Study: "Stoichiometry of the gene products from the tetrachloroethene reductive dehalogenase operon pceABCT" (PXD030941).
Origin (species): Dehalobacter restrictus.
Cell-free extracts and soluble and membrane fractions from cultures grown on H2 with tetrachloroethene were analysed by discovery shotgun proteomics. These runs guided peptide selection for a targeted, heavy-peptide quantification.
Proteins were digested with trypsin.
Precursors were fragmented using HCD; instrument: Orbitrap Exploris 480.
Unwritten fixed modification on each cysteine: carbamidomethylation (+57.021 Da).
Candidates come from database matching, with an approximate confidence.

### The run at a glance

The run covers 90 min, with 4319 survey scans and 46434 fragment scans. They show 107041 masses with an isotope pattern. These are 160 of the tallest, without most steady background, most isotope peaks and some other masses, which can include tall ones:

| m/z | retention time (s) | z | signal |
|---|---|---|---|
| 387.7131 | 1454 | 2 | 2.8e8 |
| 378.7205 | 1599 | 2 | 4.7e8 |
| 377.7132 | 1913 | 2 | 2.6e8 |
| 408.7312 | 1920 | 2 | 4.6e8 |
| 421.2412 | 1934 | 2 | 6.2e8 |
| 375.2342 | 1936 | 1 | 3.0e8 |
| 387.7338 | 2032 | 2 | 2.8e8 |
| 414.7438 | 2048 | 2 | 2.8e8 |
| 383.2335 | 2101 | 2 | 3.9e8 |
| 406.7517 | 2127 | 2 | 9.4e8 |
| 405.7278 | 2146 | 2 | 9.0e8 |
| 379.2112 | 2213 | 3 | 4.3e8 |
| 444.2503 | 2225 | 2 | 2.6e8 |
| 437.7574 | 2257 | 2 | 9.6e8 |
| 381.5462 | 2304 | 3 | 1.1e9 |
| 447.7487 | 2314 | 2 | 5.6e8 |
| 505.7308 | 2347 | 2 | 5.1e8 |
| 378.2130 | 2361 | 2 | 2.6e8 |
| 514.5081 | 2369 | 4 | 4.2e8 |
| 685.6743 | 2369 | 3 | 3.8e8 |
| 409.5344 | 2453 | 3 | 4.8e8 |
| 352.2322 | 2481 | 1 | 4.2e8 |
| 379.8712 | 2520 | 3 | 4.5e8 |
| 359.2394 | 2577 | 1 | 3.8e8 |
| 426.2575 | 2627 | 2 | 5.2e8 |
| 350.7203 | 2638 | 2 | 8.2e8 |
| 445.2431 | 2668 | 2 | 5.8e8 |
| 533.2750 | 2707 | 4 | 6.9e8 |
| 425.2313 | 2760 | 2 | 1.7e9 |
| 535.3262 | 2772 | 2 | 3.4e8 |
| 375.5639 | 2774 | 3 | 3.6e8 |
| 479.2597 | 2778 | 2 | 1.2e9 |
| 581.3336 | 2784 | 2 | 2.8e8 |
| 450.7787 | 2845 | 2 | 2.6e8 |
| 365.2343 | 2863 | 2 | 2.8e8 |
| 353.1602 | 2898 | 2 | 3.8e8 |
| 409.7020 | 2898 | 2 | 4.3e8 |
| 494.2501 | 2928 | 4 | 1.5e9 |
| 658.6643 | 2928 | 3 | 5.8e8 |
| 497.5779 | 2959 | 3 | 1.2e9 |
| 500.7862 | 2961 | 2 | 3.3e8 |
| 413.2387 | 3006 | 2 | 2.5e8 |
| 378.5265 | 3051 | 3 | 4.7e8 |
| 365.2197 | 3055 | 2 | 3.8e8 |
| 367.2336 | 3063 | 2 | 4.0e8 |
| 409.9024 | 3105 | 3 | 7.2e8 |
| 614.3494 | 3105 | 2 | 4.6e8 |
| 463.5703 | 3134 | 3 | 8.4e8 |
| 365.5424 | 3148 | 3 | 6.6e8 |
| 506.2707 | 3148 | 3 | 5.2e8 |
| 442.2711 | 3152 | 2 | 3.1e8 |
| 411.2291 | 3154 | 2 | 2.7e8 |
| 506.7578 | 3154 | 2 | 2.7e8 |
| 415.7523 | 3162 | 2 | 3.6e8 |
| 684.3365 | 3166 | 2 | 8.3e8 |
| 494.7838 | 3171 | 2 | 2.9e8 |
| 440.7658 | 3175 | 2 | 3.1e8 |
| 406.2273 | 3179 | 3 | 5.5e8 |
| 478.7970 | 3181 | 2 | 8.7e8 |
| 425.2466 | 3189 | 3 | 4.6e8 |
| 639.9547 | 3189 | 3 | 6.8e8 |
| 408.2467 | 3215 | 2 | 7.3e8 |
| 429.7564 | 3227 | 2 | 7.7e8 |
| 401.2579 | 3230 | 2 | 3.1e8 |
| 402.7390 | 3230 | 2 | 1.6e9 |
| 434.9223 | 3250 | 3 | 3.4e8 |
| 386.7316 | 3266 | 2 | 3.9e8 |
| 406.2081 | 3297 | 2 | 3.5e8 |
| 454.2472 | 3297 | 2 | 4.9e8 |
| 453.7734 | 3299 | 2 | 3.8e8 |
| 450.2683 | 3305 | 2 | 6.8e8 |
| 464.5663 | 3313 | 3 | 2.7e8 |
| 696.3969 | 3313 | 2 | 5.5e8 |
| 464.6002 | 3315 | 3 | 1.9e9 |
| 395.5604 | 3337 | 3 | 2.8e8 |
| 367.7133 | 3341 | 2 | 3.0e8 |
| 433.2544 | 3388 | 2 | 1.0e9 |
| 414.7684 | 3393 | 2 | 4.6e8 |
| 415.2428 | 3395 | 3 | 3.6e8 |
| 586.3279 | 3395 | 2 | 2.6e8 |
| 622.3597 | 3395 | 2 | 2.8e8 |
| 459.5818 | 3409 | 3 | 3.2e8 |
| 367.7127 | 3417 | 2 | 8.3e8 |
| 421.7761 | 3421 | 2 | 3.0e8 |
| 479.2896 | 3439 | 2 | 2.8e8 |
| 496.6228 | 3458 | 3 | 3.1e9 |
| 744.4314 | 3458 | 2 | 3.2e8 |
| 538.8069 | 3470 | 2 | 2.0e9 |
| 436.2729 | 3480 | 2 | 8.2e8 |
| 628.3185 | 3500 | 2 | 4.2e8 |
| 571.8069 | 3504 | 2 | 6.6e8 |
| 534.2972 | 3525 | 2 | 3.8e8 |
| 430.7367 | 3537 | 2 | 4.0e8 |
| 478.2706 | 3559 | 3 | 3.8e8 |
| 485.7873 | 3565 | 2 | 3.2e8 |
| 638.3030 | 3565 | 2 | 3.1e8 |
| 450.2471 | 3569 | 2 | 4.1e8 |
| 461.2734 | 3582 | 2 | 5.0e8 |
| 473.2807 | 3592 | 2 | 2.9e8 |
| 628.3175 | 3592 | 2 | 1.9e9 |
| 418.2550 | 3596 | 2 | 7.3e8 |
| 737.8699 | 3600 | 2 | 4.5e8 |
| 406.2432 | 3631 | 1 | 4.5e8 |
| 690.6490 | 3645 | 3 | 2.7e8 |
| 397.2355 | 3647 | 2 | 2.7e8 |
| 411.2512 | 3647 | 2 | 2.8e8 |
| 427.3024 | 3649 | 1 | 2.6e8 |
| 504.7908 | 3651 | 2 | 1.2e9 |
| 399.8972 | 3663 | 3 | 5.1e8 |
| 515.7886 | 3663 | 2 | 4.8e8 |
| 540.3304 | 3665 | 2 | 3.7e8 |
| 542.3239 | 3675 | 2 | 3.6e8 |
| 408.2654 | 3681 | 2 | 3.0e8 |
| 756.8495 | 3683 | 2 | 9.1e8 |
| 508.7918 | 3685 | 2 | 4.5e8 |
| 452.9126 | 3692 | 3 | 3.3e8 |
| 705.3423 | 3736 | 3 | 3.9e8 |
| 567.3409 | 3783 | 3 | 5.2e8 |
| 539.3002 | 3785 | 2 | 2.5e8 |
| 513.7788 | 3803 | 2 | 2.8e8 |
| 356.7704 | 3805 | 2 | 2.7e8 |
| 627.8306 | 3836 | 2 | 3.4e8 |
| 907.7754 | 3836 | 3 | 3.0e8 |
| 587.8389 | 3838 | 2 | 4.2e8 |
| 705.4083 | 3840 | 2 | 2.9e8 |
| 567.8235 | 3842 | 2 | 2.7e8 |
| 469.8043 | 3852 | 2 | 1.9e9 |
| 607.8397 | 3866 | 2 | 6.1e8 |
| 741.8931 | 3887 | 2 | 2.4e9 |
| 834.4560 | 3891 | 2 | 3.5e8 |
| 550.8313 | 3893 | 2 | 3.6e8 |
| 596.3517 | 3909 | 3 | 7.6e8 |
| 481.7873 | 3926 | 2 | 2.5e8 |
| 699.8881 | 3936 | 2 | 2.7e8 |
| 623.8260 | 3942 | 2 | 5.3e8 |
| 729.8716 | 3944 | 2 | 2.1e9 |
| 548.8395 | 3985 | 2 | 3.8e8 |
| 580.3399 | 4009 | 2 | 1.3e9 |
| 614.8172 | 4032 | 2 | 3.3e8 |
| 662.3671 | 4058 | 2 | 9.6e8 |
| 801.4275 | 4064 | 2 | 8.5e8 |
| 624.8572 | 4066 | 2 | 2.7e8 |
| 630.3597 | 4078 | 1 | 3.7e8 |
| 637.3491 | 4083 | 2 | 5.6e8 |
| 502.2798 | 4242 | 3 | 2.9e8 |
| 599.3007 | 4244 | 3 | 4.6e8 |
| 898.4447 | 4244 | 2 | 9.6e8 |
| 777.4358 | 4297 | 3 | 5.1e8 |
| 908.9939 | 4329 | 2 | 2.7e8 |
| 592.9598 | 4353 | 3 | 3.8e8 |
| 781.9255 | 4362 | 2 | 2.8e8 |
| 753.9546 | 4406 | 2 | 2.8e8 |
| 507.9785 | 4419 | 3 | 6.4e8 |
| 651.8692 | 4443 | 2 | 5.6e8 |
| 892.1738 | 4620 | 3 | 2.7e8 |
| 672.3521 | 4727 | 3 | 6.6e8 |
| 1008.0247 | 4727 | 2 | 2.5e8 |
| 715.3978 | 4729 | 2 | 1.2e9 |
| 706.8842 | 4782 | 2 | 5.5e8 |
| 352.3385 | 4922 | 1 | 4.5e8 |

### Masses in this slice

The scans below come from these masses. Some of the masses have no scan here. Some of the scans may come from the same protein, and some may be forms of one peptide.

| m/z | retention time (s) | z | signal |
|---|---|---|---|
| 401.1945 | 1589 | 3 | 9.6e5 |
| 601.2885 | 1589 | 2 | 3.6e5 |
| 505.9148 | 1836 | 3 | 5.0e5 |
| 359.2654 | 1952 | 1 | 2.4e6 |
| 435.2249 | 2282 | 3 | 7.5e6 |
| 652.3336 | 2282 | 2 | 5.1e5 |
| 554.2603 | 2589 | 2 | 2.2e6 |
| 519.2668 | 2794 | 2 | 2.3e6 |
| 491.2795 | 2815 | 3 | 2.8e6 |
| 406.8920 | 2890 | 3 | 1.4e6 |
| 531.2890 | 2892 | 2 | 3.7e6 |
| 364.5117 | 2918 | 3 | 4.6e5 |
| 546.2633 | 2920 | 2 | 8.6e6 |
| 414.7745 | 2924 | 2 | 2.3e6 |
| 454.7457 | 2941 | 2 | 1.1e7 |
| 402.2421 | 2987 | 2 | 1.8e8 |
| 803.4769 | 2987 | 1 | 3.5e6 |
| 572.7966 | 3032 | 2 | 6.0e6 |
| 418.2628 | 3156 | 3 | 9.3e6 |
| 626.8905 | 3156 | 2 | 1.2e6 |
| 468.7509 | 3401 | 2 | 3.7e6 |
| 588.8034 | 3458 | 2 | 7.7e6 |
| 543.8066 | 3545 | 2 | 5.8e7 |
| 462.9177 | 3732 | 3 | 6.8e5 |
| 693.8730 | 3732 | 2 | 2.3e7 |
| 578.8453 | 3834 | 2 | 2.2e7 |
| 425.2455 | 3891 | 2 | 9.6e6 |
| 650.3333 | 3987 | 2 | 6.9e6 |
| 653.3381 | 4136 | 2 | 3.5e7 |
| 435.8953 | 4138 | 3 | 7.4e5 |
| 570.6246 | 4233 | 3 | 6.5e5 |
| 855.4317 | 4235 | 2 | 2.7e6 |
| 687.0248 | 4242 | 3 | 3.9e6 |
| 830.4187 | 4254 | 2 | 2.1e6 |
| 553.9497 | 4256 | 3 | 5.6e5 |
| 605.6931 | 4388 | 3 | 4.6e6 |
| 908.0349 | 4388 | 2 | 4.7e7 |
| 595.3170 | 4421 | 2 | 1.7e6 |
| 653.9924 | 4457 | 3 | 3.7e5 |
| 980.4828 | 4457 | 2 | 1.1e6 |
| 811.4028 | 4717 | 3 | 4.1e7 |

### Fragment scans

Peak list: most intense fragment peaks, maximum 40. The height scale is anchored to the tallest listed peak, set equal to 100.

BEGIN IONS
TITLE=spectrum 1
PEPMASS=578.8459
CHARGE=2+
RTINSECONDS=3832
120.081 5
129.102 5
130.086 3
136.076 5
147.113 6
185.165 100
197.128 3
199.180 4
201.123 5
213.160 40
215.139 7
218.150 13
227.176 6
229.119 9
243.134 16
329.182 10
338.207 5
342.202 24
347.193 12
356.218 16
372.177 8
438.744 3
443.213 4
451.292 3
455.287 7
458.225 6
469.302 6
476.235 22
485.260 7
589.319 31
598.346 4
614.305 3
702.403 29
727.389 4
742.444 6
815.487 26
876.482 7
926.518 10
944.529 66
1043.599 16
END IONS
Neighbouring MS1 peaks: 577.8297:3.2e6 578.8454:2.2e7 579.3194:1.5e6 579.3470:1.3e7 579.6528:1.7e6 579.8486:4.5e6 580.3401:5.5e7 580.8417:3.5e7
Top hit: IVELLLEEAK
Reliability: very strong, 99%
Matched peaks:
129.10,y1-H2O
130.09,y1-NH3
147.11,y1
185.17,a2
199.18,int(LL-CO)
201.12,y2-NH3
213.16,b2
215.14,int(EL-CO)
218.15,y2
227.18,int(LL)
229.12,int(VE)
243.13,int(EL)
329.18,y3-H2O
338.21,int(ELL-H2O)
342.20,b3
347.19,y3
356.22,int(ELL)
372.18,int(LEE)
443.21,int(LEEA)
455.29,b4
458.23,y4-H2O
469.30,int(ELLL)
476.24,y4
485.26,int(LLEE)
589.32,y5
702.40,y6
815.49,y7
926.52,y8-H2O
944.53,y8
1043.60,y9

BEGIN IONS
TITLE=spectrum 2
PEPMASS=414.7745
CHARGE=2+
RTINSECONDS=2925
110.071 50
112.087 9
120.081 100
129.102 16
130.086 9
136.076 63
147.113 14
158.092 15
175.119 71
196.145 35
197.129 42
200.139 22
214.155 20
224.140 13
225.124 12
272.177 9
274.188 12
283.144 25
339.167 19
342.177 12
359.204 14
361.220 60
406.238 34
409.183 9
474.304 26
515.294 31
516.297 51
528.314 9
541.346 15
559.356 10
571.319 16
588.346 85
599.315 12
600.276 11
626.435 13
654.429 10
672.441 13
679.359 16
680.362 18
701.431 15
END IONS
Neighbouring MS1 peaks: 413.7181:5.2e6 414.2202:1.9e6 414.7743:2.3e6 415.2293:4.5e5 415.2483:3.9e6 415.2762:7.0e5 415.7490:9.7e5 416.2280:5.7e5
Top hit: RLTLGLR
Reliability: strong, 90%
Matched peaks:
112.09,Imm-R-NH3
158.09,y1-NH3
175.12,y1
541.35,b5
559.36,y5
626.44,a6
654.43,b6
672.44,y6

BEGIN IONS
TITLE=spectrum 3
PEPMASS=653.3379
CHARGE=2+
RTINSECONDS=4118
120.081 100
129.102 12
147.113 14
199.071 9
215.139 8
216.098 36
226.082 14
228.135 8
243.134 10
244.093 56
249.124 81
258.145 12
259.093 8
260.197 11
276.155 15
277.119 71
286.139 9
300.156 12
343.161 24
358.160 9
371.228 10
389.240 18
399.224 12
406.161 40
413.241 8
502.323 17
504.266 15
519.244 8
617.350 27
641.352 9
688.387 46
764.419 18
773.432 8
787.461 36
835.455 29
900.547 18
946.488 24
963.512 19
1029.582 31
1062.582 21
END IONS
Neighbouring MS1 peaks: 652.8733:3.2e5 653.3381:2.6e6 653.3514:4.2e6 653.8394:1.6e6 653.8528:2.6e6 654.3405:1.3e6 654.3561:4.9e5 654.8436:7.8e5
Top hit: NEVQAFIDELK
Reliability: very strong, 99%
Matched peaks:
120.08,Imm-F
129.10,y1-H2O
147.11,y1
215.14,int(EL-CO)
216.10,a2
226.08,b2-H2O
228.14,int(VQ)
243.13,int(EL)
244.09,b2
260.20,y2
343.16,b3
358.16,int(IDE)
371.23,y3-H2O
389.24,y3
504.27,y4
617.35,y5
764.42,y6
835.46,y7
946.49,y8-NH3
963.51,y8
1062.58,y9
Probably mixed in: FEELVADLIEK (2+, m/z 653.35): y2 276.16, b2 277.12, b3 406.16, y4 502.32, b4 519.24, y6 688.39, y7 787.46, y9 1029.58

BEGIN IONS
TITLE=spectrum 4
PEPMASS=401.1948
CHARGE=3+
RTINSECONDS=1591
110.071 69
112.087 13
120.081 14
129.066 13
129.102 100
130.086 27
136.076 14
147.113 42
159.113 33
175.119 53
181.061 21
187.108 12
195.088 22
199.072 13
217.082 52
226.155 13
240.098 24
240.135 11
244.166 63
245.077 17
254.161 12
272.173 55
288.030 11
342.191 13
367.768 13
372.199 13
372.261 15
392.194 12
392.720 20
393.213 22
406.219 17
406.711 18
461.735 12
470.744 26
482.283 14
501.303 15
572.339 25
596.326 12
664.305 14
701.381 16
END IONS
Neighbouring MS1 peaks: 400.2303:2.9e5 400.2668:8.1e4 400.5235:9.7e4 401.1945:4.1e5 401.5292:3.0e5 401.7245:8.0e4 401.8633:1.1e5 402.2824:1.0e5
Top hit: DEQQEAEKPK
Reliability: very strong, 99%
Matched peaks:
129.10,y1-H2O
130.09,y1-NH3
147.11,y1
217.08,a2
226.16,y2-H2O
244.17,y2
245.08,b2
342.19,y6-H2O²⁺
372.26,y3
406.22,y7-H2O²⁺
406.71,y7-NH3²⁺
470.74,y8-NH3²⁺
501.30,y4
572.34,y5
701.38,y6

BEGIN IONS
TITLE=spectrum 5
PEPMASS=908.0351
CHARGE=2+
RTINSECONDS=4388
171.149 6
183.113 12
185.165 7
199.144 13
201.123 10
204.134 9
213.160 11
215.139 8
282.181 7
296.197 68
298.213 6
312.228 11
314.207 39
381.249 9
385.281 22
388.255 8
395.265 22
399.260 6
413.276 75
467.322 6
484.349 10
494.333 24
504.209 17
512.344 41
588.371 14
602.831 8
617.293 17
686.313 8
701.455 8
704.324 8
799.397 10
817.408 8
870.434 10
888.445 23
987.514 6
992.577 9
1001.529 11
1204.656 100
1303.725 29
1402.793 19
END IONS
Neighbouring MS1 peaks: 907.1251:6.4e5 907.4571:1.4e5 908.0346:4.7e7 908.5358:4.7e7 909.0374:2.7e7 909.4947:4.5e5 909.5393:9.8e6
Top hit: VTLVVVPDYQLSLAIGK
Reliability: very strong, 99%
Matched peaks:
171.15,int(VV-CO)
183.11,b2-H2O
185.17,int(LV-CO)
199.14,int(VV)
201.12,b2
204.13,y2
213.16,int(LV)
215.14,int(TL)
296.20,b3-H2O
298.21,int(VVV)
312.23,int(LVV)
314.21,b3
385.28,a4
388.26,y4
395.27,b4-H2O
413.28,b4
484.35,a5
494.33,b5-H2O
504.21,int(PDYQ)
512.34,b5
588.37,y6
602.83,y11²⁺
617.29,int(PDYQL)
701.46,y7
704.32,int(PDYQLS)
992.58,y9
1204.66,y11
1303.73,y12
1402.79,y13

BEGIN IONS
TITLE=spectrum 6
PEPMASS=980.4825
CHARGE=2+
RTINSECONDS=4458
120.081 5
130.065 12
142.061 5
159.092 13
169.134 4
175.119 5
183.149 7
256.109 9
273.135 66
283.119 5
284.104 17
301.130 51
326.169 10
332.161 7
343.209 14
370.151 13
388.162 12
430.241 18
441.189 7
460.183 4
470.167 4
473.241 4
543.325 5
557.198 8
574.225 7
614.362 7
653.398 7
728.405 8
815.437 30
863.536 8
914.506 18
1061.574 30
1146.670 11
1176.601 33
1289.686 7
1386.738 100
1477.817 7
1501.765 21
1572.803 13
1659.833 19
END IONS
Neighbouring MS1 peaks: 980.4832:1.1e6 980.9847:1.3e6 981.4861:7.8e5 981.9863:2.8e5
Top hit: NWSADPIDFVSNALSPAR
Reliability: very strong, 99%
Matched peaks:
120.08,Imm-F
159.09,Imm-W
175.12,y1
273.14,a2
283.12,b2-H2O
284.10,b2-NH3
301.13,b2
326.17,int(DPI)
343.21,y3
370.15,b3-H2O
388.16,b3
430.24,y4
441.19,b4-H2O
460.18,int(WSAD)
473.24,int(PIDF)
543.33,y5
557.20,b5-NH3
574.23,b5
614.36,y6
728.41,y7
815.44,y8
914.51,y9
1061.57,y10
1176.60,y11
1289.69,y12
1386.74,y13
1501.77,y14
1572.80,y15
1659.83,y16

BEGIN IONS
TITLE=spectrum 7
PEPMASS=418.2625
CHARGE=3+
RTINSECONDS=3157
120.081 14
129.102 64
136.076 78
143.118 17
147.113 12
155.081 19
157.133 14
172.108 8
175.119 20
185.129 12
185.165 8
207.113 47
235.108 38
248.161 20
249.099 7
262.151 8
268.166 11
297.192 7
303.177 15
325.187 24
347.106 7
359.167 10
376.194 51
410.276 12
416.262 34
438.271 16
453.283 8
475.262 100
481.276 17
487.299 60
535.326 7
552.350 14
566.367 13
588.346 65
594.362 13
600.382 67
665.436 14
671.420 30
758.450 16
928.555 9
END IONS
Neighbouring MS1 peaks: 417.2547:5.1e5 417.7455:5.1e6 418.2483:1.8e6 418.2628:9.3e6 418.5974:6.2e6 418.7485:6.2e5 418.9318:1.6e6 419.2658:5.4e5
Top hit: VKPGIGIIVNSR
Reliability: very strong, 99%
Matched peaks:
175.12,y1
262.15,y2
268.17,b6-NH3²⁺
325.19,int(PGIG)
359.17,y3-NH3
376.19,y3
438.27,int(PGIGI)
475.26,y4
535.33,b6-NH3
552.35,b6
588.35,y5
665.44,b7
758.45,y7
928.56,y9

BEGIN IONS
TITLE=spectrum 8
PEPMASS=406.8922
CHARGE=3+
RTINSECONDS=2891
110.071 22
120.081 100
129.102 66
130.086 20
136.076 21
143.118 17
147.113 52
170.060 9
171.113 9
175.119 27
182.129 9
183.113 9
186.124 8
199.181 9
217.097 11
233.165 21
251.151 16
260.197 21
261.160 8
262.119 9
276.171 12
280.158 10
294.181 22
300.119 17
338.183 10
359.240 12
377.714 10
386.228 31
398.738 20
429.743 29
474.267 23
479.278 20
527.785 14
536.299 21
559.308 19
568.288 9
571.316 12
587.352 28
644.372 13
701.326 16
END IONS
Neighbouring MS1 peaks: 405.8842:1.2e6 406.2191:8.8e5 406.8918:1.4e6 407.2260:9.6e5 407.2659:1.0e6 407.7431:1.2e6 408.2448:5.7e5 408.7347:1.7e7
Top hit: FNVSPETIRR
Reliability: very strong, 99%
Matched peaks:
120.08,Imm-F
175.12,y1
262.12,b2
377.71,y6-NH3²⁺
386.23,y6²⁺
429.74,y7²⁺
479.28,y8²⁺
527.79,y9-NH3²⁺
536.30,y9²⁺

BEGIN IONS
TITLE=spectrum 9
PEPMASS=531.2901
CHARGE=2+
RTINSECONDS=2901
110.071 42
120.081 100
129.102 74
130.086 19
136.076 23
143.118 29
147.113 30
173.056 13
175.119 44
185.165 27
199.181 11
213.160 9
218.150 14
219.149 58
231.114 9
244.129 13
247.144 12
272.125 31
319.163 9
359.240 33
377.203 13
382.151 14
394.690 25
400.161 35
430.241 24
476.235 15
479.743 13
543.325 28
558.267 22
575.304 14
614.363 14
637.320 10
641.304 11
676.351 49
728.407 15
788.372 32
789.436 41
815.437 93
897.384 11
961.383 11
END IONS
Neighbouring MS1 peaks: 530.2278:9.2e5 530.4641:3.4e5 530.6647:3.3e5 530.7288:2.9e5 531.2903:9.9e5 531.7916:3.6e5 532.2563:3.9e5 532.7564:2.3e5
Against scan 6, this peptide measures about 898.38 Da lighter. Shared peaks include scan 6's y1, y4, y5, y6, y7 and y8.
Top hit: FVSNALSPAR
Reliability: very strong, 99%
Matched peaks:
120.08,Imm-F
175.12,y1
219.15,a2
247.14,b2
430.24,y4
543.33,y5
614.36,y6
728.41,y7
815.44,y8

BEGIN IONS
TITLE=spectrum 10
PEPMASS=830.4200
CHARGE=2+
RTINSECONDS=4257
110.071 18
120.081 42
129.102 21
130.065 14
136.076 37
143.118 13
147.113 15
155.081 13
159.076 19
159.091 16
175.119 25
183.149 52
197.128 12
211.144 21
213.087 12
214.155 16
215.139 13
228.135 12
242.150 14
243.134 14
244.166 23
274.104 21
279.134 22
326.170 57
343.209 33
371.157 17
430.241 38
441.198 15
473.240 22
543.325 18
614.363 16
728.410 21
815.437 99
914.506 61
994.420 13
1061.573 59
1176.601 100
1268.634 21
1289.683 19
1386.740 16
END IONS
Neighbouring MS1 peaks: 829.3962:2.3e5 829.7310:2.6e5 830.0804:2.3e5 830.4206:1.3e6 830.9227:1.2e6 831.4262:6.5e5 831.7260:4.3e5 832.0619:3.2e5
Relative to scan 6, the neutral mass is about 300.12 Da lighter. The peaks in common include scan 6's y6, y7, y8, y9, y10, y11, y12 and y13. Moved by the same mass: that scan's b5 to 274.10 (b3 here).
Top hit: SADPIDFVSNALSPAR
Reliability: very strong, 99%
Matched peaks:
120.08,Imm-F
159.08,b2
175.12,y1
183.15,int(PI-CO)
211.14,int(PI)
213.09,int(DP)
274.10,b3
326.17,int(DPI)
343.21,y3
371.16,b4
430.24,y4
441.20,int(DPID)
473.24,int(PIDF)
543.33,y5
614.36,y6
728.41,y7
815.44,y8
914.51,y9
1061.57,y10
1176.60,y11
1289.68,y12
1386.74,y13

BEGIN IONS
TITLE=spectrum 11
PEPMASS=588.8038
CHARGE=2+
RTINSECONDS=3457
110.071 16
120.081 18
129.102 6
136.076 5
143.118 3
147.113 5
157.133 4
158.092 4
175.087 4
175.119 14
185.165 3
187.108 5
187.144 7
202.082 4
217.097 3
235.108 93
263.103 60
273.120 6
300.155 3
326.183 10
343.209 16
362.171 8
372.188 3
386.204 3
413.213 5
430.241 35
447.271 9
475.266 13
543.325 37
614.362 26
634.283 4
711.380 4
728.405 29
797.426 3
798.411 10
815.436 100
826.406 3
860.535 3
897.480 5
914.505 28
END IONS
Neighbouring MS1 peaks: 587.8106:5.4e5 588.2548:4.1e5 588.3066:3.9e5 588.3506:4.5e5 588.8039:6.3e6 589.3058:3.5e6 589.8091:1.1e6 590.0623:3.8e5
Relative to scan 9, this peptide measures about 115.03 Da heavier. Recurring here: that scan's y1, y4, y5, y6, y7 and y8. Shifted by that mass: that scan's b2 to 362.17 (b3 here).
Top hit: DFVSNALSPAR
Reliability: very strong, 99%
Matched peaks:
120.08,Imm-F
158.09,y1-NH3
175.12,y1
187.11,int(VS)
202.08,int(SN)
235.11,a2
263.10,b2
273.12,int(SNA)
326.18,y3-NH3
343.21,y3
362.17,b3
372.19,int(VSNA)
386.20,int(SNAL)
413.21,y4-NH3
430.24,y4
543.33,y5
614.36,y6
634.28,b6
711.38,y7-NH3
728.41,y7
797.43,y8-H2O
798.41,y8-NH3
815.44,y8
897.48,y9-NH3
914.51,y9

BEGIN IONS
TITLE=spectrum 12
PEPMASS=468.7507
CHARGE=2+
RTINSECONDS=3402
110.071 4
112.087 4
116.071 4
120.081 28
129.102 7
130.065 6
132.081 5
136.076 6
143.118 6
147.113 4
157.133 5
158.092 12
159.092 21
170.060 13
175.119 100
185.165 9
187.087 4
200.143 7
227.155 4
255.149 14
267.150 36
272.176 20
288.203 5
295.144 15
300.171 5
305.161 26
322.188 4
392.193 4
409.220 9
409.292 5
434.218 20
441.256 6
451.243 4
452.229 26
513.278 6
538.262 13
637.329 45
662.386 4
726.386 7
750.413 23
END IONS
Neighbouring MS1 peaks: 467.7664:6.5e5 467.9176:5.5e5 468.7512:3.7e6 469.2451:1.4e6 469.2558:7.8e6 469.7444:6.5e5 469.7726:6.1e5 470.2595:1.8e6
Top hit: WLVEYAR
Reliability: very strong, 99%
Matched peaks:
112.09,Imm-R-NH3
136.08,Imm-Y
158.09,y1-NH3
159.09,Imm-W
175.12,y1
272.18,a2
300.17,b2
392.19,y3-NH3
409.22,y3
538.26,y4
637.33,y5
750.41,y6

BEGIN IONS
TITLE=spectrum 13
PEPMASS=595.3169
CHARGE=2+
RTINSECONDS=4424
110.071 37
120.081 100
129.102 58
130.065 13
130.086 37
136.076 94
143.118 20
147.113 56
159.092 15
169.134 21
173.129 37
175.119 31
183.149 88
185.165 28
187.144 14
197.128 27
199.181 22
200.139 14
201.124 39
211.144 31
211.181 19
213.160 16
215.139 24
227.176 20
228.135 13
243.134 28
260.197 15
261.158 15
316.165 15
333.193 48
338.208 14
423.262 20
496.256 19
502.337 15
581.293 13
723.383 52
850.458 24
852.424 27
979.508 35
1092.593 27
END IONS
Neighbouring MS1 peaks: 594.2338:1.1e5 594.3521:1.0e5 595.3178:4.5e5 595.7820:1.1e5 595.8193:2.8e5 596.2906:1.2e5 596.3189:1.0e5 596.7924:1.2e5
Top hit: (-17.03)-QLLEGGLYWK
Reliability: very strong, 99%
Matched peaks:
129.10,y1-H2O
130.09,y1-NH3
136.08,Imm-Y
147.11,y1
159.09,Imm-W
197.13,a2
228.14,int(GGL)
316.17,y2-NH3
333.19,y2
338.21,b3
496.26,y3
581.29,b6
723.38,y6
852.42,y7

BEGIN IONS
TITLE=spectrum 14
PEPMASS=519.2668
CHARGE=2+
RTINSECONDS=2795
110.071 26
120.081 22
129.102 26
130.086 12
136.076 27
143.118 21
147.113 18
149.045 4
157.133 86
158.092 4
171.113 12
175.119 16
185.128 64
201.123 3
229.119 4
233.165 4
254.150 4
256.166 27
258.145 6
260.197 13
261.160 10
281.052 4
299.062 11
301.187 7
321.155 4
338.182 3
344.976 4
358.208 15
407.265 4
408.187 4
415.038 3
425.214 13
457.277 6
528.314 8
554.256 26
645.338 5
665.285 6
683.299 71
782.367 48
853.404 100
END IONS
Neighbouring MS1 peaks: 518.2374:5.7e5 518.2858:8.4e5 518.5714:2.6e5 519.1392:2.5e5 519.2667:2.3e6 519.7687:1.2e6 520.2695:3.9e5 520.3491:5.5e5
Top hit: ALAVEESYR
Reliability: very strong, 99%
Matched peaks:
136.08,Imm-Y
143.12,int(AV-CO)
157.13,a2
158.09,y1-NH3
171.11,int(AV)
175.12,y1
185.13,b2
201.12,int(VE-CO)
229.12,int(VE)
256.17,b3
321.16,y2-NH3
338.18,y2
408.19,y3-NH3
425.21,y3
554.26,y4
665.29,y5-H2O
683.30,y5
782.37,y6
853.40,y7

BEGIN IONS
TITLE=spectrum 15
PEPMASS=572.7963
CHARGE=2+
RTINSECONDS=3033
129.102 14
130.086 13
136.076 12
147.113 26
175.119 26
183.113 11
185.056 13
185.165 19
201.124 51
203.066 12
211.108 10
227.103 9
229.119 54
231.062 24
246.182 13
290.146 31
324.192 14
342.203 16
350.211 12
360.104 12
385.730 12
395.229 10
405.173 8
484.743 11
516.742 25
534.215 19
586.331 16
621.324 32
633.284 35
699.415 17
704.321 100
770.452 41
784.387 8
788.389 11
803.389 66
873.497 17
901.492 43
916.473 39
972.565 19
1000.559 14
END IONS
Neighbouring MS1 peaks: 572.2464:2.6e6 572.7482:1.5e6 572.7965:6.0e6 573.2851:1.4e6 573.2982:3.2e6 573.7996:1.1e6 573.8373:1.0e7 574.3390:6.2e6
Top hit: EVIVAVEDDR
Reliability: very strong, 99%
Matched peaks:
175.12,y1
201.12,a2
203.07,int(DD-CO)
211.11,b2-H2O
229.12,b2
231.06,int(DD)
290.15,y2
324.19,b3-H2O
342.20,b3
360.10,int(EDD)
405.17,y3
534.22,y4
633.28,y5
704.32,y6
803.39,y7
916.47,y8

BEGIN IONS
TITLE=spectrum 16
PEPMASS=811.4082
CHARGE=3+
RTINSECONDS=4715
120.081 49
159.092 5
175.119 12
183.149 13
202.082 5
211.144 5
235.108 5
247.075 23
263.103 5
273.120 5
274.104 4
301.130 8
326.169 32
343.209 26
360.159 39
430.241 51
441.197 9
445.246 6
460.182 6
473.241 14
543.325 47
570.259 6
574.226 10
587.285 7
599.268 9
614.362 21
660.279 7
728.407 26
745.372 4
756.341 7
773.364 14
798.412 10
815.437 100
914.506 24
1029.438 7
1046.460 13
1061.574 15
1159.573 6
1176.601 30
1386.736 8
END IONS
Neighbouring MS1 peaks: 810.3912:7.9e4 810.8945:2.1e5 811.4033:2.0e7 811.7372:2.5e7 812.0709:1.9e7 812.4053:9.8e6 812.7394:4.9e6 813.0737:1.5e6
Against scan 6, this peptide measures about 472.25 Da heavier. Recurring here: that scan's y5, y6, y7, y8, y9, y10, y11 and y13. Moved by the same mass: that scan's b2 to 773.36 (b6 here), b5 to 1046.46 (b9 here).
Top hit: MDIINWSADPIDFVSNALSPAR
Reliability: strong, 90%
Matched peaks:
120.08,Imm-F
159.09,Imm-W
175.12,y1
183.15,int(PI-CO)
202.08,int(SN)
211.14,int(PI)
235.11,int(DF-CO)
247.08,b2
263.10,int(DF)
273.12,int(SNA)
274.10,int(SAD)
301.13,int(NW)
326.17,int(DPI)
343.21,y3
360.16,b3
430.24,y4
441.20,int(DPID)
445.25,a4
460.18,int(WSAD)
473.24,b4
543.33,y5
570.26,b5-NH3
587.29,b5
614.36,y6
728.41,y7
745.37,a6
756.34,b6-NH3
773.36,b6
798.41,y8-NH3
815.44,y8
914.51,y9
1029.44,b9-NH3
1046.46,b9
1061.57,y10
1159.57,y11-NH3
1176.60,y11
1386.74,y13

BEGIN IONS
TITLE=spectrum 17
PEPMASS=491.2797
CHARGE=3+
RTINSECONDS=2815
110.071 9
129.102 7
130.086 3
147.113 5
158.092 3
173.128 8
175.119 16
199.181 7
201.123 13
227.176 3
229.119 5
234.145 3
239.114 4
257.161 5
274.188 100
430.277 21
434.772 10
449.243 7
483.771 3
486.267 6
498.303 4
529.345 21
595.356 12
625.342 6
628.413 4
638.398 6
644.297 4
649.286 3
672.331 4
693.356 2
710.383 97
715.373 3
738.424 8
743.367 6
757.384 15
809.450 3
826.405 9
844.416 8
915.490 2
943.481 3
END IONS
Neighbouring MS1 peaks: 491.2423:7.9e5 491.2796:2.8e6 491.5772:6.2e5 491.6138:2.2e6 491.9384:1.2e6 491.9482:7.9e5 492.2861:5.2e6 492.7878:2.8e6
Top hit: VREETGATVVGVVR
Reliability: very strong, 98%
Matched peaks:
158.09,y1-NH3
173.13,int(TV-CO)
175.12,y1
201.12,int(TV)
257.16,y2-NH3
274.19,y2
430.28,y4
529.35,y5
628.41,y6
672.33,b6
715.37,a7
743.37,b7
826.41,b8-H2O
844.42,b8
915.49,a9
943.48,b9

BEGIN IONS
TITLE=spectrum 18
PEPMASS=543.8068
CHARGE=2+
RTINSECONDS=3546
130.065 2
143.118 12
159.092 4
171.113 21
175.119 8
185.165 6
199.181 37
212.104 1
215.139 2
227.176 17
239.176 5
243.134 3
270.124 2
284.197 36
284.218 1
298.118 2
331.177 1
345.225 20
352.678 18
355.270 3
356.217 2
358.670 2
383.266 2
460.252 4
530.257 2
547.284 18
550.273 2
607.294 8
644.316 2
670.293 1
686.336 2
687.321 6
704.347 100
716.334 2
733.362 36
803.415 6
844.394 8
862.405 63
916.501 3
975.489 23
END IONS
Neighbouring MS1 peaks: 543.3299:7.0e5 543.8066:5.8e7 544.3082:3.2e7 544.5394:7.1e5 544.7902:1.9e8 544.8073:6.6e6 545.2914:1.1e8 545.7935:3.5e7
Top hit: GILVPGGFGNR
Reliability: very strong, 99%
Matched peaks:
143.12,a2
171.11,b2
175.12,y1
212.10,int(PGG)
284.20,b3
352.68,y7²⁺
355.27,a4
383.27,b4
550.27,y5
607.29,y6
687.32,y7-NH3
704.35,y7
803.42,y8
916.50,y9
Probably mixed in: ILEWSDGIR (2+, m/z 544.79): b2 227.18, y3 345.23, b3 356.22, y4 460.25, y5 547.28, y6 733.36, y7 862.41, y8 975.49

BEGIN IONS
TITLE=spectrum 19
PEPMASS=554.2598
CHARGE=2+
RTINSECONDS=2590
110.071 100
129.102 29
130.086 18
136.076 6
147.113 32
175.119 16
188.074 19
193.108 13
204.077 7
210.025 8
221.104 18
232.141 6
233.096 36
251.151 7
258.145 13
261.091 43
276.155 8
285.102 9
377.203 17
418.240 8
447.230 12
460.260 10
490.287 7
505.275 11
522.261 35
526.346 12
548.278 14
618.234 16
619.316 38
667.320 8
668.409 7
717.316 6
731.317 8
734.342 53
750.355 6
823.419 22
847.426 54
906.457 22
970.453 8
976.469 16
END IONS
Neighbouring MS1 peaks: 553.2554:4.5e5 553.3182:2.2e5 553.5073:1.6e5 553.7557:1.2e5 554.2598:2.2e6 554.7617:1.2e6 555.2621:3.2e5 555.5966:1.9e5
Top hit: HM(+15.99)GFEITEK
Reliability: strong, 95%
Matched peaks:
110.07,Imm-H
129.10,y1-H2O
130.09,y1-NH3
147.11,y1
221.10,b2-CH4SO
258.15,y2-H2O
276.16,y2
285.10,b2
377.20,y3
490.29,y4
522.26,parent-CH4SO²⁺
618.23,b5
667.32,b6-CH4SO
731.32,b6
823.42,y7
906.46,y8-CH4SO
970.45,y8
Probably mixed in: MEIDNSSVGR (2+, m/z 554.26): y1 175.12, y2 232.14, b2 261.09, y4 418.24, y5 505.28, y6 619.32, y7 734.34, y8 847.43, y9 976.47

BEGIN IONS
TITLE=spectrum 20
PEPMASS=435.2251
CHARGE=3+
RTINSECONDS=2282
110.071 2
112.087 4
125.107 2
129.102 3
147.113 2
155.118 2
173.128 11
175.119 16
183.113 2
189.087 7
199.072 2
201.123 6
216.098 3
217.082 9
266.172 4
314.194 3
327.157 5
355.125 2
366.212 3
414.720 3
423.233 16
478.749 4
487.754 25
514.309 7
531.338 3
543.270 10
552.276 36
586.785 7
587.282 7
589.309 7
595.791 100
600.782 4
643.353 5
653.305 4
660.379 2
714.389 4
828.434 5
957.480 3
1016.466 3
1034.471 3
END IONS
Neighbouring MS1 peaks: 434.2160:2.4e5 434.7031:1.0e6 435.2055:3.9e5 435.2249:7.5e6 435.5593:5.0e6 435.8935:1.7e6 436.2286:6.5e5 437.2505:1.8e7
Top hit: LSEENAESIRR
Reliability: very strong, 99%
Matched peaks:
112.09,Imm-R-NH3
173.13,a2
175.12,y1
183.11,b2-H2O
189.09,int(SE-CO)
199.07,int(SE-H2O)
201.12,b2
217.08,int(SE)
266.17,y4²⁺
314.19,y2-NH3
366.21,y6²⁺
414.72,y7-NH3²⁺
423.23,y7²⁺
478.75,y8-H2O²⁺
487.75,y8²⁺
514.31,y4-NH3
531.34,y4
543.27,y9-H2O²⁺
552.28,y9²⁺
586.79,y10-H2O²⁺
587.28,y10-NH3²⁺
595.79,y10²⁺
643.35,y5-NH3
660.38,y5
714.39,y6-NH3
828.43,y7-NH3
957.48,y8-NH3

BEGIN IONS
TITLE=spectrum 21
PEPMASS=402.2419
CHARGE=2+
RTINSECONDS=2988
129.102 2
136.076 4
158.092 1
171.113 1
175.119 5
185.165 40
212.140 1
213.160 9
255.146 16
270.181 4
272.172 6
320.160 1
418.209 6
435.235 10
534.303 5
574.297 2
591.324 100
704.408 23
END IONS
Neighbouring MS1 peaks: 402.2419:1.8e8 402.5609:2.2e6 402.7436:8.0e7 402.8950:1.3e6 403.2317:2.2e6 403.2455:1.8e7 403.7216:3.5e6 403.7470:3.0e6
Top hit: VLGVYPR
Reliability: very strong, 99%
Matched peaks:
136.08,Imm-Y
158.09,y1-NH3
171.11,int(LG)
175.12,y1
185.17,a2
213.16,b2
255.15,y2-NH3
270.18,b3
272.17,y2
320.16,int(GVY)
418.21,y3-NH3
435.24,y3
534.30,y4
574.30,y5-NH3
591.32,y5
704.41,y6

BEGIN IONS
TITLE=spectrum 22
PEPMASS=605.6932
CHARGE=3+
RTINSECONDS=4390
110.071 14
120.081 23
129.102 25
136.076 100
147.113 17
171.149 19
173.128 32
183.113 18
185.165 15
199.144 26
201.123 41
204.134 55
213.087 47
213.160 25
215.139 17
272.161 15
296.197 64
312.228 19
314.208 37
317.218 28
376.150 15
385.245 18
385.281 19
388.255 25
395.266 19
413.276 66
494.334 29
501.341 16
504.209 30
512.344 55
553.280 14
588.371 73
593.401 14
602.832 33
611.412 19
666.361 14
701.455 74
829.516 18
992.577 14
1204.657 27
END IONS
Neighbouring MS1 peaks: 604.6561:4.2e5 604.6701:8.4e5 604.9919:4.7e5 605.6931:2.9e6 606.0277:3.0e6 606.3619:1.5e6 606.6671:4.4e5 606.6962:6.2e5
The same neutral mass as scan 5, in a different charge state and at about the same time. Recurring here: that scan's b5, y2, y4, y6, y7, y9, y11 and y11²⁺.
Top hit: VTLVVVPDYQLSLAIGK
Reliability: very strong, 99%
Matched peaks:
129.10,y1-H2O
136.08,Imm-Y
147.11,y1
171.15,int(VV-CO)
173.13,a2
183.11,b2-H2O
185.17,int(LV-CO)
199.14,int(VV)
201.12,b2
204.13,y2
213.09,int(PD)
213.16,int(LV)
215.14,int(TL)
272.16,int(SLA)
296.20,b3-H2O
312.23,int(LVV)
314.21,b3
317.22,y3
376.15,int(PDY)
385.25,int(LSLA)
385.28,a4
388.26,y4
395.27,b4-H2O
413.28,b4
494.33,b5-H2O
501.34,y5
504.21,int(PDYQ)
512.34,b5
588.37,y6
593.40,b6-H2O
602.83,y11²⁺
611.41,b6
701.46,y7
829.52,y8
992.58,y9
1204.66,y11

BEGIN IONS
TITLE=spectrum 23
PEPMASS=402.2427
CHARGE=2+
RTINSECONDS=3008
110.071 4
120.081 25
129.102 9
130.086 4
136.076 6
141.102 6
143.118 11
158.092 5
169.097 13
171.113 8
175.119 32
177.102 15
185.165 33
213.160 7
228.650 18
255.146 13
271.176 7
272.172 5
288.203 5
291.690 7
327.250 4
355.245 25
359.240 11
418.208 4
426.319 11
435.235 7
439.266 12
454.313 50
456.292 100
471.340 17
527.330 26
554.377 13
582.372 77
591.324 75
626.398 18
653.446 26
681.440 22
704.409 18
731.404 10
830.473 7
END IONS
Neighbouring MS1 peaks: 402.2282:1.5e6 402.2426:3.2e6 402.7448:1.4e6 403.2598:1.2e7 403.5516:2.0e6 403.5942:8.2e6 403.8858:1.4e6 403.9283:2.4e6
Same precursor as scan 21 and at about the same time. The peaks in common include scan 21's b2, y1, y2, y3, y5 and y6.
Top hit: VLGVYPR
Reliability: very strong, 99%
Matched peaks:
136.08,Imm-Y
158.09,y1-NH3
175.12,y1
185.17,a2
213.16,b2
255.15,y2-NH3
272.17,y2
418.21,y3-NH3
435.24,y3
591.32,y5
704.41,y6

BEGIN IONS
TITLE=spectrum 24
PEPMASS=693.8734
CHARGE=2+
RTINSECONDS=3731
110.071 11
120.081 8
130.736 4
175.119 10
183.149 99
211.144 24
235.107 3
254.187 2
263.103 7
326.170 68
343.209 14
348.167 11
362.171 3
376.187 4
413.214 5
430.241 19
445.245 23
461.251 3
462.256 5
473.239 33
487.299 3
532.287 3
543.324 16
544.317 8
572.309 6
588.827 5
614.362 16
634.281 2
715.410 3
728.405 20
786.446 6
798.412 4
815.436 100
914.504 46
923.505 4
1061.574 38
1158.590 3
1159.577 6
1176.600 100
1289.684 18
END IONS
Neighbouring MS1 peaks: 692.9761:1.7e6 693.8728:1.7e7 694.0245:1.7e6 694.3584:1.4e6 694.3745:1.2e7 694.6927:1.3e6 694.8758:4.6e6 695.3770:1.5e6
Relative to scan 11, this peptide measures about 210.14 Da heavier. The peaks in common include that scan's y1, y3, y4, y5, y6, y7, y8 and y9. Shifted by that mass: that scan's b2 to 473.24 (b4 here), b3 to 572.31 (b5 here).
Top hit: PIDFVSNALSPAR
Reliability: very strong, 99%
Matched peaks:
120.08,Imm-F
175.12,y1
183.15,a2
211.14,b2
235.11,int(DF-CO)
263.10,int(DF)
326.17,b3
343.21,y3
362.17,int(DFV)
376.19,int(IDF)
413.21,y4-NH3
430.24,y4
445.25,a4
473.24,b4
543.32,y5
544.32,a5
572.31,b5
614.36,y6
728.41,y7
798.41,y8-NH3
815.44,y8
914.50,y9
1061.57,y10
1158.59,y11-H2O
1159.58,y11-NH3
1176.60,y11
1289.68,y12

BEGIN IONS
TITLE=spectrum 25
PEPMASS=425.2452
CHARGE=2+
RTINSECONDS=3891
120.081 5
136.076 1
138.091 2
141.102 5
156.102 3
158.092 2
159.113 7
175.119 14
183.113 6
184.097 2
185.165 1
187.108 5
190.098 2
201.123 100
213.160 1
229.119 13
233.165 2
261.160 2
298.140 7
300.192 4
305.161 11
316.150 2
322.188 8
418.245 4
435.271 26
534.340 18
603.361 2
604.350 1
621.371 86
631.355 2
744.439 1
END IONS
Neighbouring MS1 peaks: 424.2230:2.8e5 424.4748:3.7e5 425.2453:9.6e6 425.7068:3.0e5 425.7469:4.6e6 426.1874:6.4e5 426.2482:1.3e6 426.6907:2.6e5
Top hit: DLSVIFR
Reliability: strong, 90%
Matched peaks:
120.08,Imm-F
158.09,y1-NH3
159.11,int(SV-CO)
175.12,y1
185.17,int(VI-CO)
187.11,int(SV)
201.12,a2
213.16,int(VI)
229.12,b2
233.17,int(IF-CO)
261.16,int(IF)
298.14,b3-H2O
300.19,int(LSV)
305.16,y2-NH3
316.15,b3
322.19,y2
418.25,y3-NH3
435.27,y3
534.34,y4
603.36,y5-H2O
604.35,y5-NH3
621.37,y5

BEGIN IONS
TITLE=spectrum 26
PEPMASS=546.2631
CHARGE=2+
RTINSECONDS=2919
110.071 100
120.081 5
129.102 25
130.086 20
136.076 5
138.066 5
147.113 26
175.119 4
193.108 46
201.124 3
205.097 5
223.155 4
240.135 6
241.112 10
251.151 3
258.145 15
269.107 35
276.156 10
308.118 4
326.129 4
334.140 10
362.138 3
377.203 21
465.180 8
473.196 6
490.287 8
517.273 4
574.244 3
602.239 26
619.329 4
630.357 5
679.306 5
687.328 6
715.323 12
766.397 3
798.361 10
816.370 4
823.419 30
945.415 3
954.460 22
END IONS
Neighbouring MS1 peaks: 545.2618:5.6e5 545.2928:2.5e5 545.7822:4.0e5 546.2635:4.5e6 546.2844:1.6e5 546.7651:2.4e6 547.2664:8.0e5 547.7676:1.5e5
Compared with scan 19, this peptide measures about 15.99 Da lighter. Shared peaks include that scan's y1, y2, y3, y4 and y7. Shifted by that mass: scan 19's b2 to 269.11, b5 to 602.24, b6 to 715.32, y8 to 954.46.
Top hit: HMGFEITEK
Reliability: very strong, 99%
Matched peaks:
110.07,Imm-H
120.08,Imm-F
129.10,y1-H2O
130.09,y1-NH3
147.11,y1
205.10,int(GF)
241.11,a2
258.15,y2-H2O
269.11,b2
276.16,y2
308.12,b3-H2O
326.13,b3
334.14,int(GFE)
377.20,y3
465.18,int(MGFE)
473.20,b4
490.29,y4
574.24,a5
602.24,b5
619.33,y5
687.33,a6
715.32,b6
766.40,y6
798.36,b7-H2O
816.37,b7
823.42,y7
945.42,b8
954.46,y8

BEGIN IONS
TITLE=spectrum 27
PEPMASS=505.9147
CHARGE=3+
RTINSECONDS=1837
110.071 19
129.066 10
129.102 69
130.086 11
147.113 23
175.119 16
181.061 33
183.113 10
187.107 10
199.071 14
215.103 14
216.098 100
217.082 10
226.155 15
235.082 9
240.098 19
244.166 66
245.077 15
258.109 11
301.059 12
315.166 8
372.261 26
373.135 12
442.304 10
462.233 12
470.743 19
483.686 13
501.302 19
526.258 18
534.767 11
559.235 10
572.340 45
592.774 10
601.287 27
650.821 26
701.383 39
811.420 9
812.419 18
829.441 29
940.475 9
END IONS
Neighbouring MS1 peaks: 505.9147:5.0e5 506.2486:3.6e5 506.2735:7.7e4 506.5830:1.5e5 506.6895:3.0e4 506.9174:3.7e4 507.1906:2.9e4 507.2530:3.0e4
Compared with scan 4, this peptide measures about 314.16 Da heavier. The peaks in common include that scan's y1, y2, y3, y4, y5 and y6. Moved by the same mass: scan 4's b2 to 559.24 (b5 here).
Top hit: SQVDEQQEAEKPK
Reliability: very strong, 99%
Matched peaks:
129.10,y1-H2O
130.09,y1-NH3
147.11,y1
187.11,int(VD-CO)
199.07,b2-NH3
215.10,int(VD)
216.10,b2
217.08,int(DE-CO)
226.16,y2-H2O
240.10,int(EQ-H2O)
244.17,y2
245.08,int(DE)
258.11,int(EQ)
315.17,b3
372.26,y3
373.14,int(DEQ)
470.74,y8-NH3²⁺
501.30,y4
534.77,y9-H2O²⁺
559.24,b5
572.34,y5
592.77,y10-NH3²⁺
601.29,y10²⁺
650.82,y11²⁺
701.38,y6
812.42,y7-NH3
829.44,y7
940.48,y8-NH3

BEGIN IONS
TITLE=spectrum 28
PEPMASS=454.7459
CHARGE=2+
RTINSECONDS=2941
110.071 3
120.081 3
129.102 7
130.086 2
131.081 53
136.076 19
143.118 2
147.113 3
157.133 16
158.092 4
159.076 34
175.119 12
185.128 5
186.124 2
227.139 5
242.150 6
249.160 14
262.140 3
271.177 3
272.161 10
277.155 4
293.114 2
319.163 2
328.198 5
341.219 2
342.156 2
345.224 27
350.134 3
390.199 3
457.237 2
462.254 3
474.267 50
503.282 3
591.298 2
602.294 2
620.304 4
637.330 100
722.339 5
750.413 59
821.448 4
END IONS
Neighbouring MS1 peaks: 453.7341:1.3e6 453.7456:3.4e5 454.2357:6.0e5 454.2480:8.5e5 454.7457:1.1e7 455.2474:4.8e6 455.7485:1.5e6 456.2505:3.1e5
Top hit: SALYEGIR
Reliability: very strong, 99%
Matched peaks:
131.08,a2
136.08,Imm-Y
157.13,int(AL-CO)
158.09,y1-NH3
159.08,b2
175.12,y1
185.13,int(AL)
249.16,int(LY-CO)
271.18,y2-NH3
272.16,b3
277.16,int(LY)
293.11,int(YE)
328.20,y3-NH3
345.22,y3
350.13,int(YEG)
457.24,y4-NH3
474.27,y4
620.30,y5-NH3
637.33,y5
750.41,y6
821.45,y7

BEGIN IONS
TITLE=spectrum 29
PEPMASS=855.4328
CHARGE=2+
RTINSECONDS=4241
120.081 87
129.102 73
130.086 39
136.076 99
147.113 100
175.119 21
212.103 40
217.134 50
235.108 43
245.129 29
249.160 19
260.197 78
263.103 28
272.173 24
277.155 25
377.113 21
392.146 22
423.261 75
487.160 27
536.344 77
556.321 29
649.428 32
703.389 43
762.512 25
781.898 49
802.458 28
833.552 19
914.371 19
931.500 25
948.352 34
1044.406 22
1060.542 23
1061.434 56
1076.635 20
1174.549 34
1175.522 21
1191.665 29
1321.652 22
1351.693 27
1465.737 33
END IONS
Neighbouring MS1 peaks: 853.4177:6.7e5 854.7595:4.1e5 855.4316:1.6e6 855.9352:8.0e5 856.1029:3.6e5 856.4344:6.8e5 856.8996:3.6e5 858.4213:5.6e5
Top hit: FPNCDENALILYLK
Reliability: very strong, 99%
Matched peaks:
120.08,Imm-F
129.10,y1-H2O
130.09,y1-NH3
136.08,Imm-Y
147.11,y1
212.10,int(PN)
217.13,a2
245.13,b2
249.16,int(LY-CO)
260.20,y2
277.16,int(LY)
423.26,y3
487.16,int(PNCD)
536.34,y4
649.43,y5
762.51,y6
781.90,y13²⁺
833.55,y7
948.35,b8
1044.41,b9-NH3
1061.43,b9
1076.64,y9
1191.67,y10
1351.69,y11
1465.74,y12

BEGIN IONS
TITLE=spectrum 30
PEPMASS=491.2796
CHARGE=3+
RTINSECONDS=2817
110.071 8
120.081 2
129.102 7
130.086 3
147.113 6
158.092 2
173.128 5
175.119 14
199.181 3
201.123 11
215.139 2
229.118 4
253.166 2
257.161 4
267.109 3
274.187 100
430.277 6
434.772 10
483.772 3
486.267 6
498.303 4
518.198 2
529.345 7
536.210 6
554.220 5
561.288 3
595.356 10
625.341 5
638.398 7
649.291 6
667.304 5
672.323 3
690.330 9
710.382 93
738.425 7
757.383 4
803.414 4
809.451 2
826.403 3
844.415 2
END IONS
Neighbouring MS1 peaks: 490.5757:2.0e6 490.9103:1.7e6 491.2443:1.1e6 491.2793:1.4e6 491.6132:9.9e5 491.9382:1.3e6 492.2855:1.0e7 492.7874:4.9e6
Same precursor as scan 17 and at about the same time. The peaks in common include that scan's b8, y1, y2, y4 and y5.
Top hit: VREETGATVVGVVR
Reliability: strong, 90%
Matched peaks:
120.08,b2-NH3²⁺
158.09,y1-NH3
175.12,y1
257.16,y2-NH3
274.19,y2
430.28,y4
529.35,y5
826.40,b8-H2O
844.42,b8

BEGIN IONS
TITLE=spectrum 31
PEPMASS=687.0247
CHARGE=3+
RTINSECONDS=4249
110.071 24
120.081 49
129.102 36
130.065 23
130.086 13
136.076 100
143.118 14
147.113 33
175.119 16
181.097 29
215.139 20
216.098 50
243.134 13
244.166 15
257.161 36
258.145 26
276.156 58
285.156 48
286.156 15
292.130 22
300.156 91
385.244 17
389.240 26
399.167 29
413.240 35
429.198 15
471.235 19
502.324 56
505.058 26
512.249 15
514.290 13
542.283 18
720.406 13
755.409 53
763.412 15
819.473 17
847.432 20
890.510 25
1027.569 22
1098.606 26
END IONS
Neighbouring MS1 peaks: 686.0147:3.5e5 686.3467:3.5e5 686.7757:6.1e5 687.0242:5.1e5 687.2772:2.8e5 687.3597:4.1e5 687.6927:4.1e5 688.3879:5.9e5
Top hit: YQEIANEIAHAVVLGEFR
Reliability: strong, 90%
Matched peaks:
110.07,Imm-H
120.08,Imm-F
136.08,Imm-Y
175.12,y1
292.13,b2
300.16,int(LGE)
514.29,y9²⁺
720.41,y6
763.41,y14²⁺
819.47,y7
890.51,y8
1027.57,y9
1098.61,y10

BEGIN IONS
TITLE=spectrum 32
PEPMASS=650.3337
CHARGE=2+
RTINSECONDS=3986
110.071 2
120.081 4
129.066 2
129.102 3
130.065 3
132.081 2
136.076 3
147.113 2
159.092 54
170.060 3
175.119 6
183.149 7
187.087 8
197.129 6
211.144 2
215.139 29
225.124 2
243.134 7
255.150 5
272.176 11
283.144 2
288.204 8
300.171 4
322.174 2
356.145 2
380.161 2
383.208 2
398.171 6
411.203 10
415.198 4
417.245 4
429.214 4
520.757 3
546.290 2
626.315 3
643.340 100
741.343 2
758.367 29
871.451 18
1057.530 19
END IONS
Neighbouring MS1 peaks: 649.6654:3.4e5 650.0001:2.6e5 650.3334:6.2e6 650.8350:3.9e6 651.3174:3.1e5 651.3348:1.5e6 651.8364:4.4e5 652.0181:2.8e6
Top hit: EIWLDPEELR
Reliability: very strong, 99%
Matched peaks:
159.09,Imm-W
175.12,y1
215.14,a2
225.12,b2-H2O
243.13,b2
272.18,int(IW-CO)
288.20,y2
300.17,int(IW)
322.17,y5²⁺
356.15,int(PEE)
411.20,b3-H2O
415.20,int(WLD)
417.25,y3
429.21,b3
520.76,y8-NH3²⁺
546.29,y4
626.32,y5-NH3
643.34,y5
741.34,y6-NH3
758.37,y6
871.45,y7
1057.53,y8

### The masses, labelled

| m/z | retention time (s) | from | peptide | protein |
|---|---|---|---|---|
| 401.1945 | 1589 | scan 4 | DEQQEAEKPK | nusA |
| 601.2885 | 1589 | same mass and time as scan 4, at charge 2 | DEQQEAEKPK | nusA |
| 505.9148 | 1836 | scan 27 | SQVDEQQEAEKPK | nusA |
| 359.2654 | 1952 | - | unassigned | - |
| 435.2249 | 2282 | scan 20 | LSEENAESIRR | Uncharacterized protein (A0A857DGD7) |
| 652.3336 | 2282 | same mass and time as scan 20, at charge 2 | LSEENAESIRR | Uncharacterized protein (A0A857DGD7) |
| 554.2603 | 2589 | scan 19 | HM(+15.99)GFEITEK | N-acetyltransferase (A0A857DG76) |
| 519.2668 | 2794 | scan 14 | ALAVEESYR | N-acetyltransferase (A0A857DG76) |
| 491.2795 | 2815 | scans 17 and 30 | VREETGATVVGVVR | GntR family transcriptional regulator (A0A857DKL2) |
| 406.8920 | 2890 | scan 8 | FNVSPETIRR | GntR family transcriptional regulator (A0A857DKL2) |
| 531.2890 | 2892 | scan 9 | FVSNALSPAR | nusA |
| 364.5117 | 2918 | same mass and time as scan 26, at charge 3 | HMGFEITEK | N-acetyltransferase (A0A857DG76) |
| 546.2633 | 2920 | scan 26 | HMGFEITEK | N-acetyltransferase (A0A857DG76) |
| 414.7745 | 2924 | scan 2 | RLTLGLR | rpsG |
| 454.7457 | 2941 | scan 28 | SALYEGIR | N-acetyltransferase (A0A857DG76) |
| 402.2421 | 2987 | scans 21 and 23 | VLGVYPR | nusA |
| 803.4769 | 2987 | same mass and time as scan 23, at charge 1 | VLGVYPR | nusA |
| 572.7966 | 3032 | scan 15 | EVIVAVEDDR | N-acetyltransferase (A0A857DG76) |
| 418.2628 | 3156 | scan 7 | VKPGIGIIVNSR | GntR family transcriptional regulator (A0A857DKL2) |
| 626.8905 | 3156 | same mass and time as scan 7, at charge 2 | VKPGIGIIVNSR | GntR family transcriptional regulator (A0A857DKL2) |
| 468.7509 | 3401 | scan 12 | WLVEYAR | rpsG |
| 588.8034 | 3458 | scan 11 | DFVSNALSPAR | nusA |
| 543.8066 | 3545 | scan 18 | GILVPGGFGNR | - |
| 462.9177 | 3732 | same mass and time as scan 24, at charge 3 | PIDFVSNALSPAR | nusA |
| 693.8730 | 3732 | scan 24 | PIDFVSNALSPAR | nusA |
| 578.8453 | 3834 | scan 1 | IVELLLEEAK | N-acetyltransferase (A0A857DG76) |
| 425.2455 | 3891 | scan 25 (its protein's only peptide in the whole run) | DLSVIFR | MarR family transcriptional regulator (A0A857DIT6) (rests on one peptide) |
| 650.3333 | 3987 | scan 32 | EIWLDPEELR | Uncharacterized protein (A0A857DGD7) |
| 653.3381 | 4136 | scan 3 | NEVQAFIDELK | GntR family transcriptional regulator (A0A857DKL2) |
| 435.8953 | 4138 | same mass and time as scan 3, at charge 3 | NEVQAFIDELK | GntR family transcriptional regulator (A0A857DKL2) |
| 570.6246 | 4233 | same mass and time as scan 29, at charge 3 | FPNCDENALILYLK | N-acetyltransferase (A0A857DG76) |
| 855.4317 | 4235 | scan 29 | FPNCDENALILYLK | N-acetyltransferase (A0A857DG76) |
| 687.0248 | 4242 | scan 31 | YQEIANEIAHAVVLGEFR | GntR family transcriptional regulator (A0A857DKL2) |
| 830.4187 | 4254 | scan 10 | SADPIDFVSNALSPAR | nusA |
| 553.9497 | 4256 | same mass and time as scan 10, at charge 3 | SADPIDFVSNALSPAR | nusA |
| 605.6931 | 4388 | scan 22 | VTLVVVPDYQLSLAIGK | nusA |
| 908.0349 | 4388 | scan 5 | VTLVVVPDYQLSLAIGK | nusA |
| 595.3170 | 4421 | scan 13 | (-17.03)-QLLEGGLYWK | Uncharacterized protein (A0A857DGD7) |
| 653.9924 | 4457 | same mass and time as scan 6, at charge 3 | NWSADPIDFVSNALSPAR | nusA |
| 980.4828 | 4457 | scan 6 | NWSADPIDFVSNALSPAR | nusA |
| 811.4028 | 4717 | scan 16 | MDIINWSADPIDFVSNALSPAR | nusA |

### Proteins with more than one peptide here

- Scans 1, 14, 15, 19, 26, 28 and 29: 6 peptides of N-acetyltransferase (GQ588_06360, A0A857DG76). These scans cover residues 34-51, 70-78, 86-95, 114-122 and 139-152 of its 152 residues.
- Scans 2 and 12: 2 peptides of Small ribosomal subunit protein uS7 (rpsG, A0A857DEE8). These scans cover residues 96-109 of its 156 residues.
- Scans 3, 7, 8, 17, 30 and 31: 5 peptides of GntR family transcriptional regulator (GQ588_12165, A0A857DKL2). These scans cover residues 6-23, 38-47, 60-71, 85-95 and 150-163 of its 200 residues.
- Scans 4, 5, 6, 9, 10, 11, 16, 21, 22, 23, 24 and 27: 10 peptides of Transcription termination/antitermination protein NusA (nusA, A0A857DFZ6). These scans cover residues 270-298, 303-319 and 468-480 of its 490 residues.
- Scans 13, 20 and 32: 3 peptides of Uncharacterized protein (GQ588_02555, A0A857DGD7). These scans cover residues 8-27 and 33-43 of its 254 residues.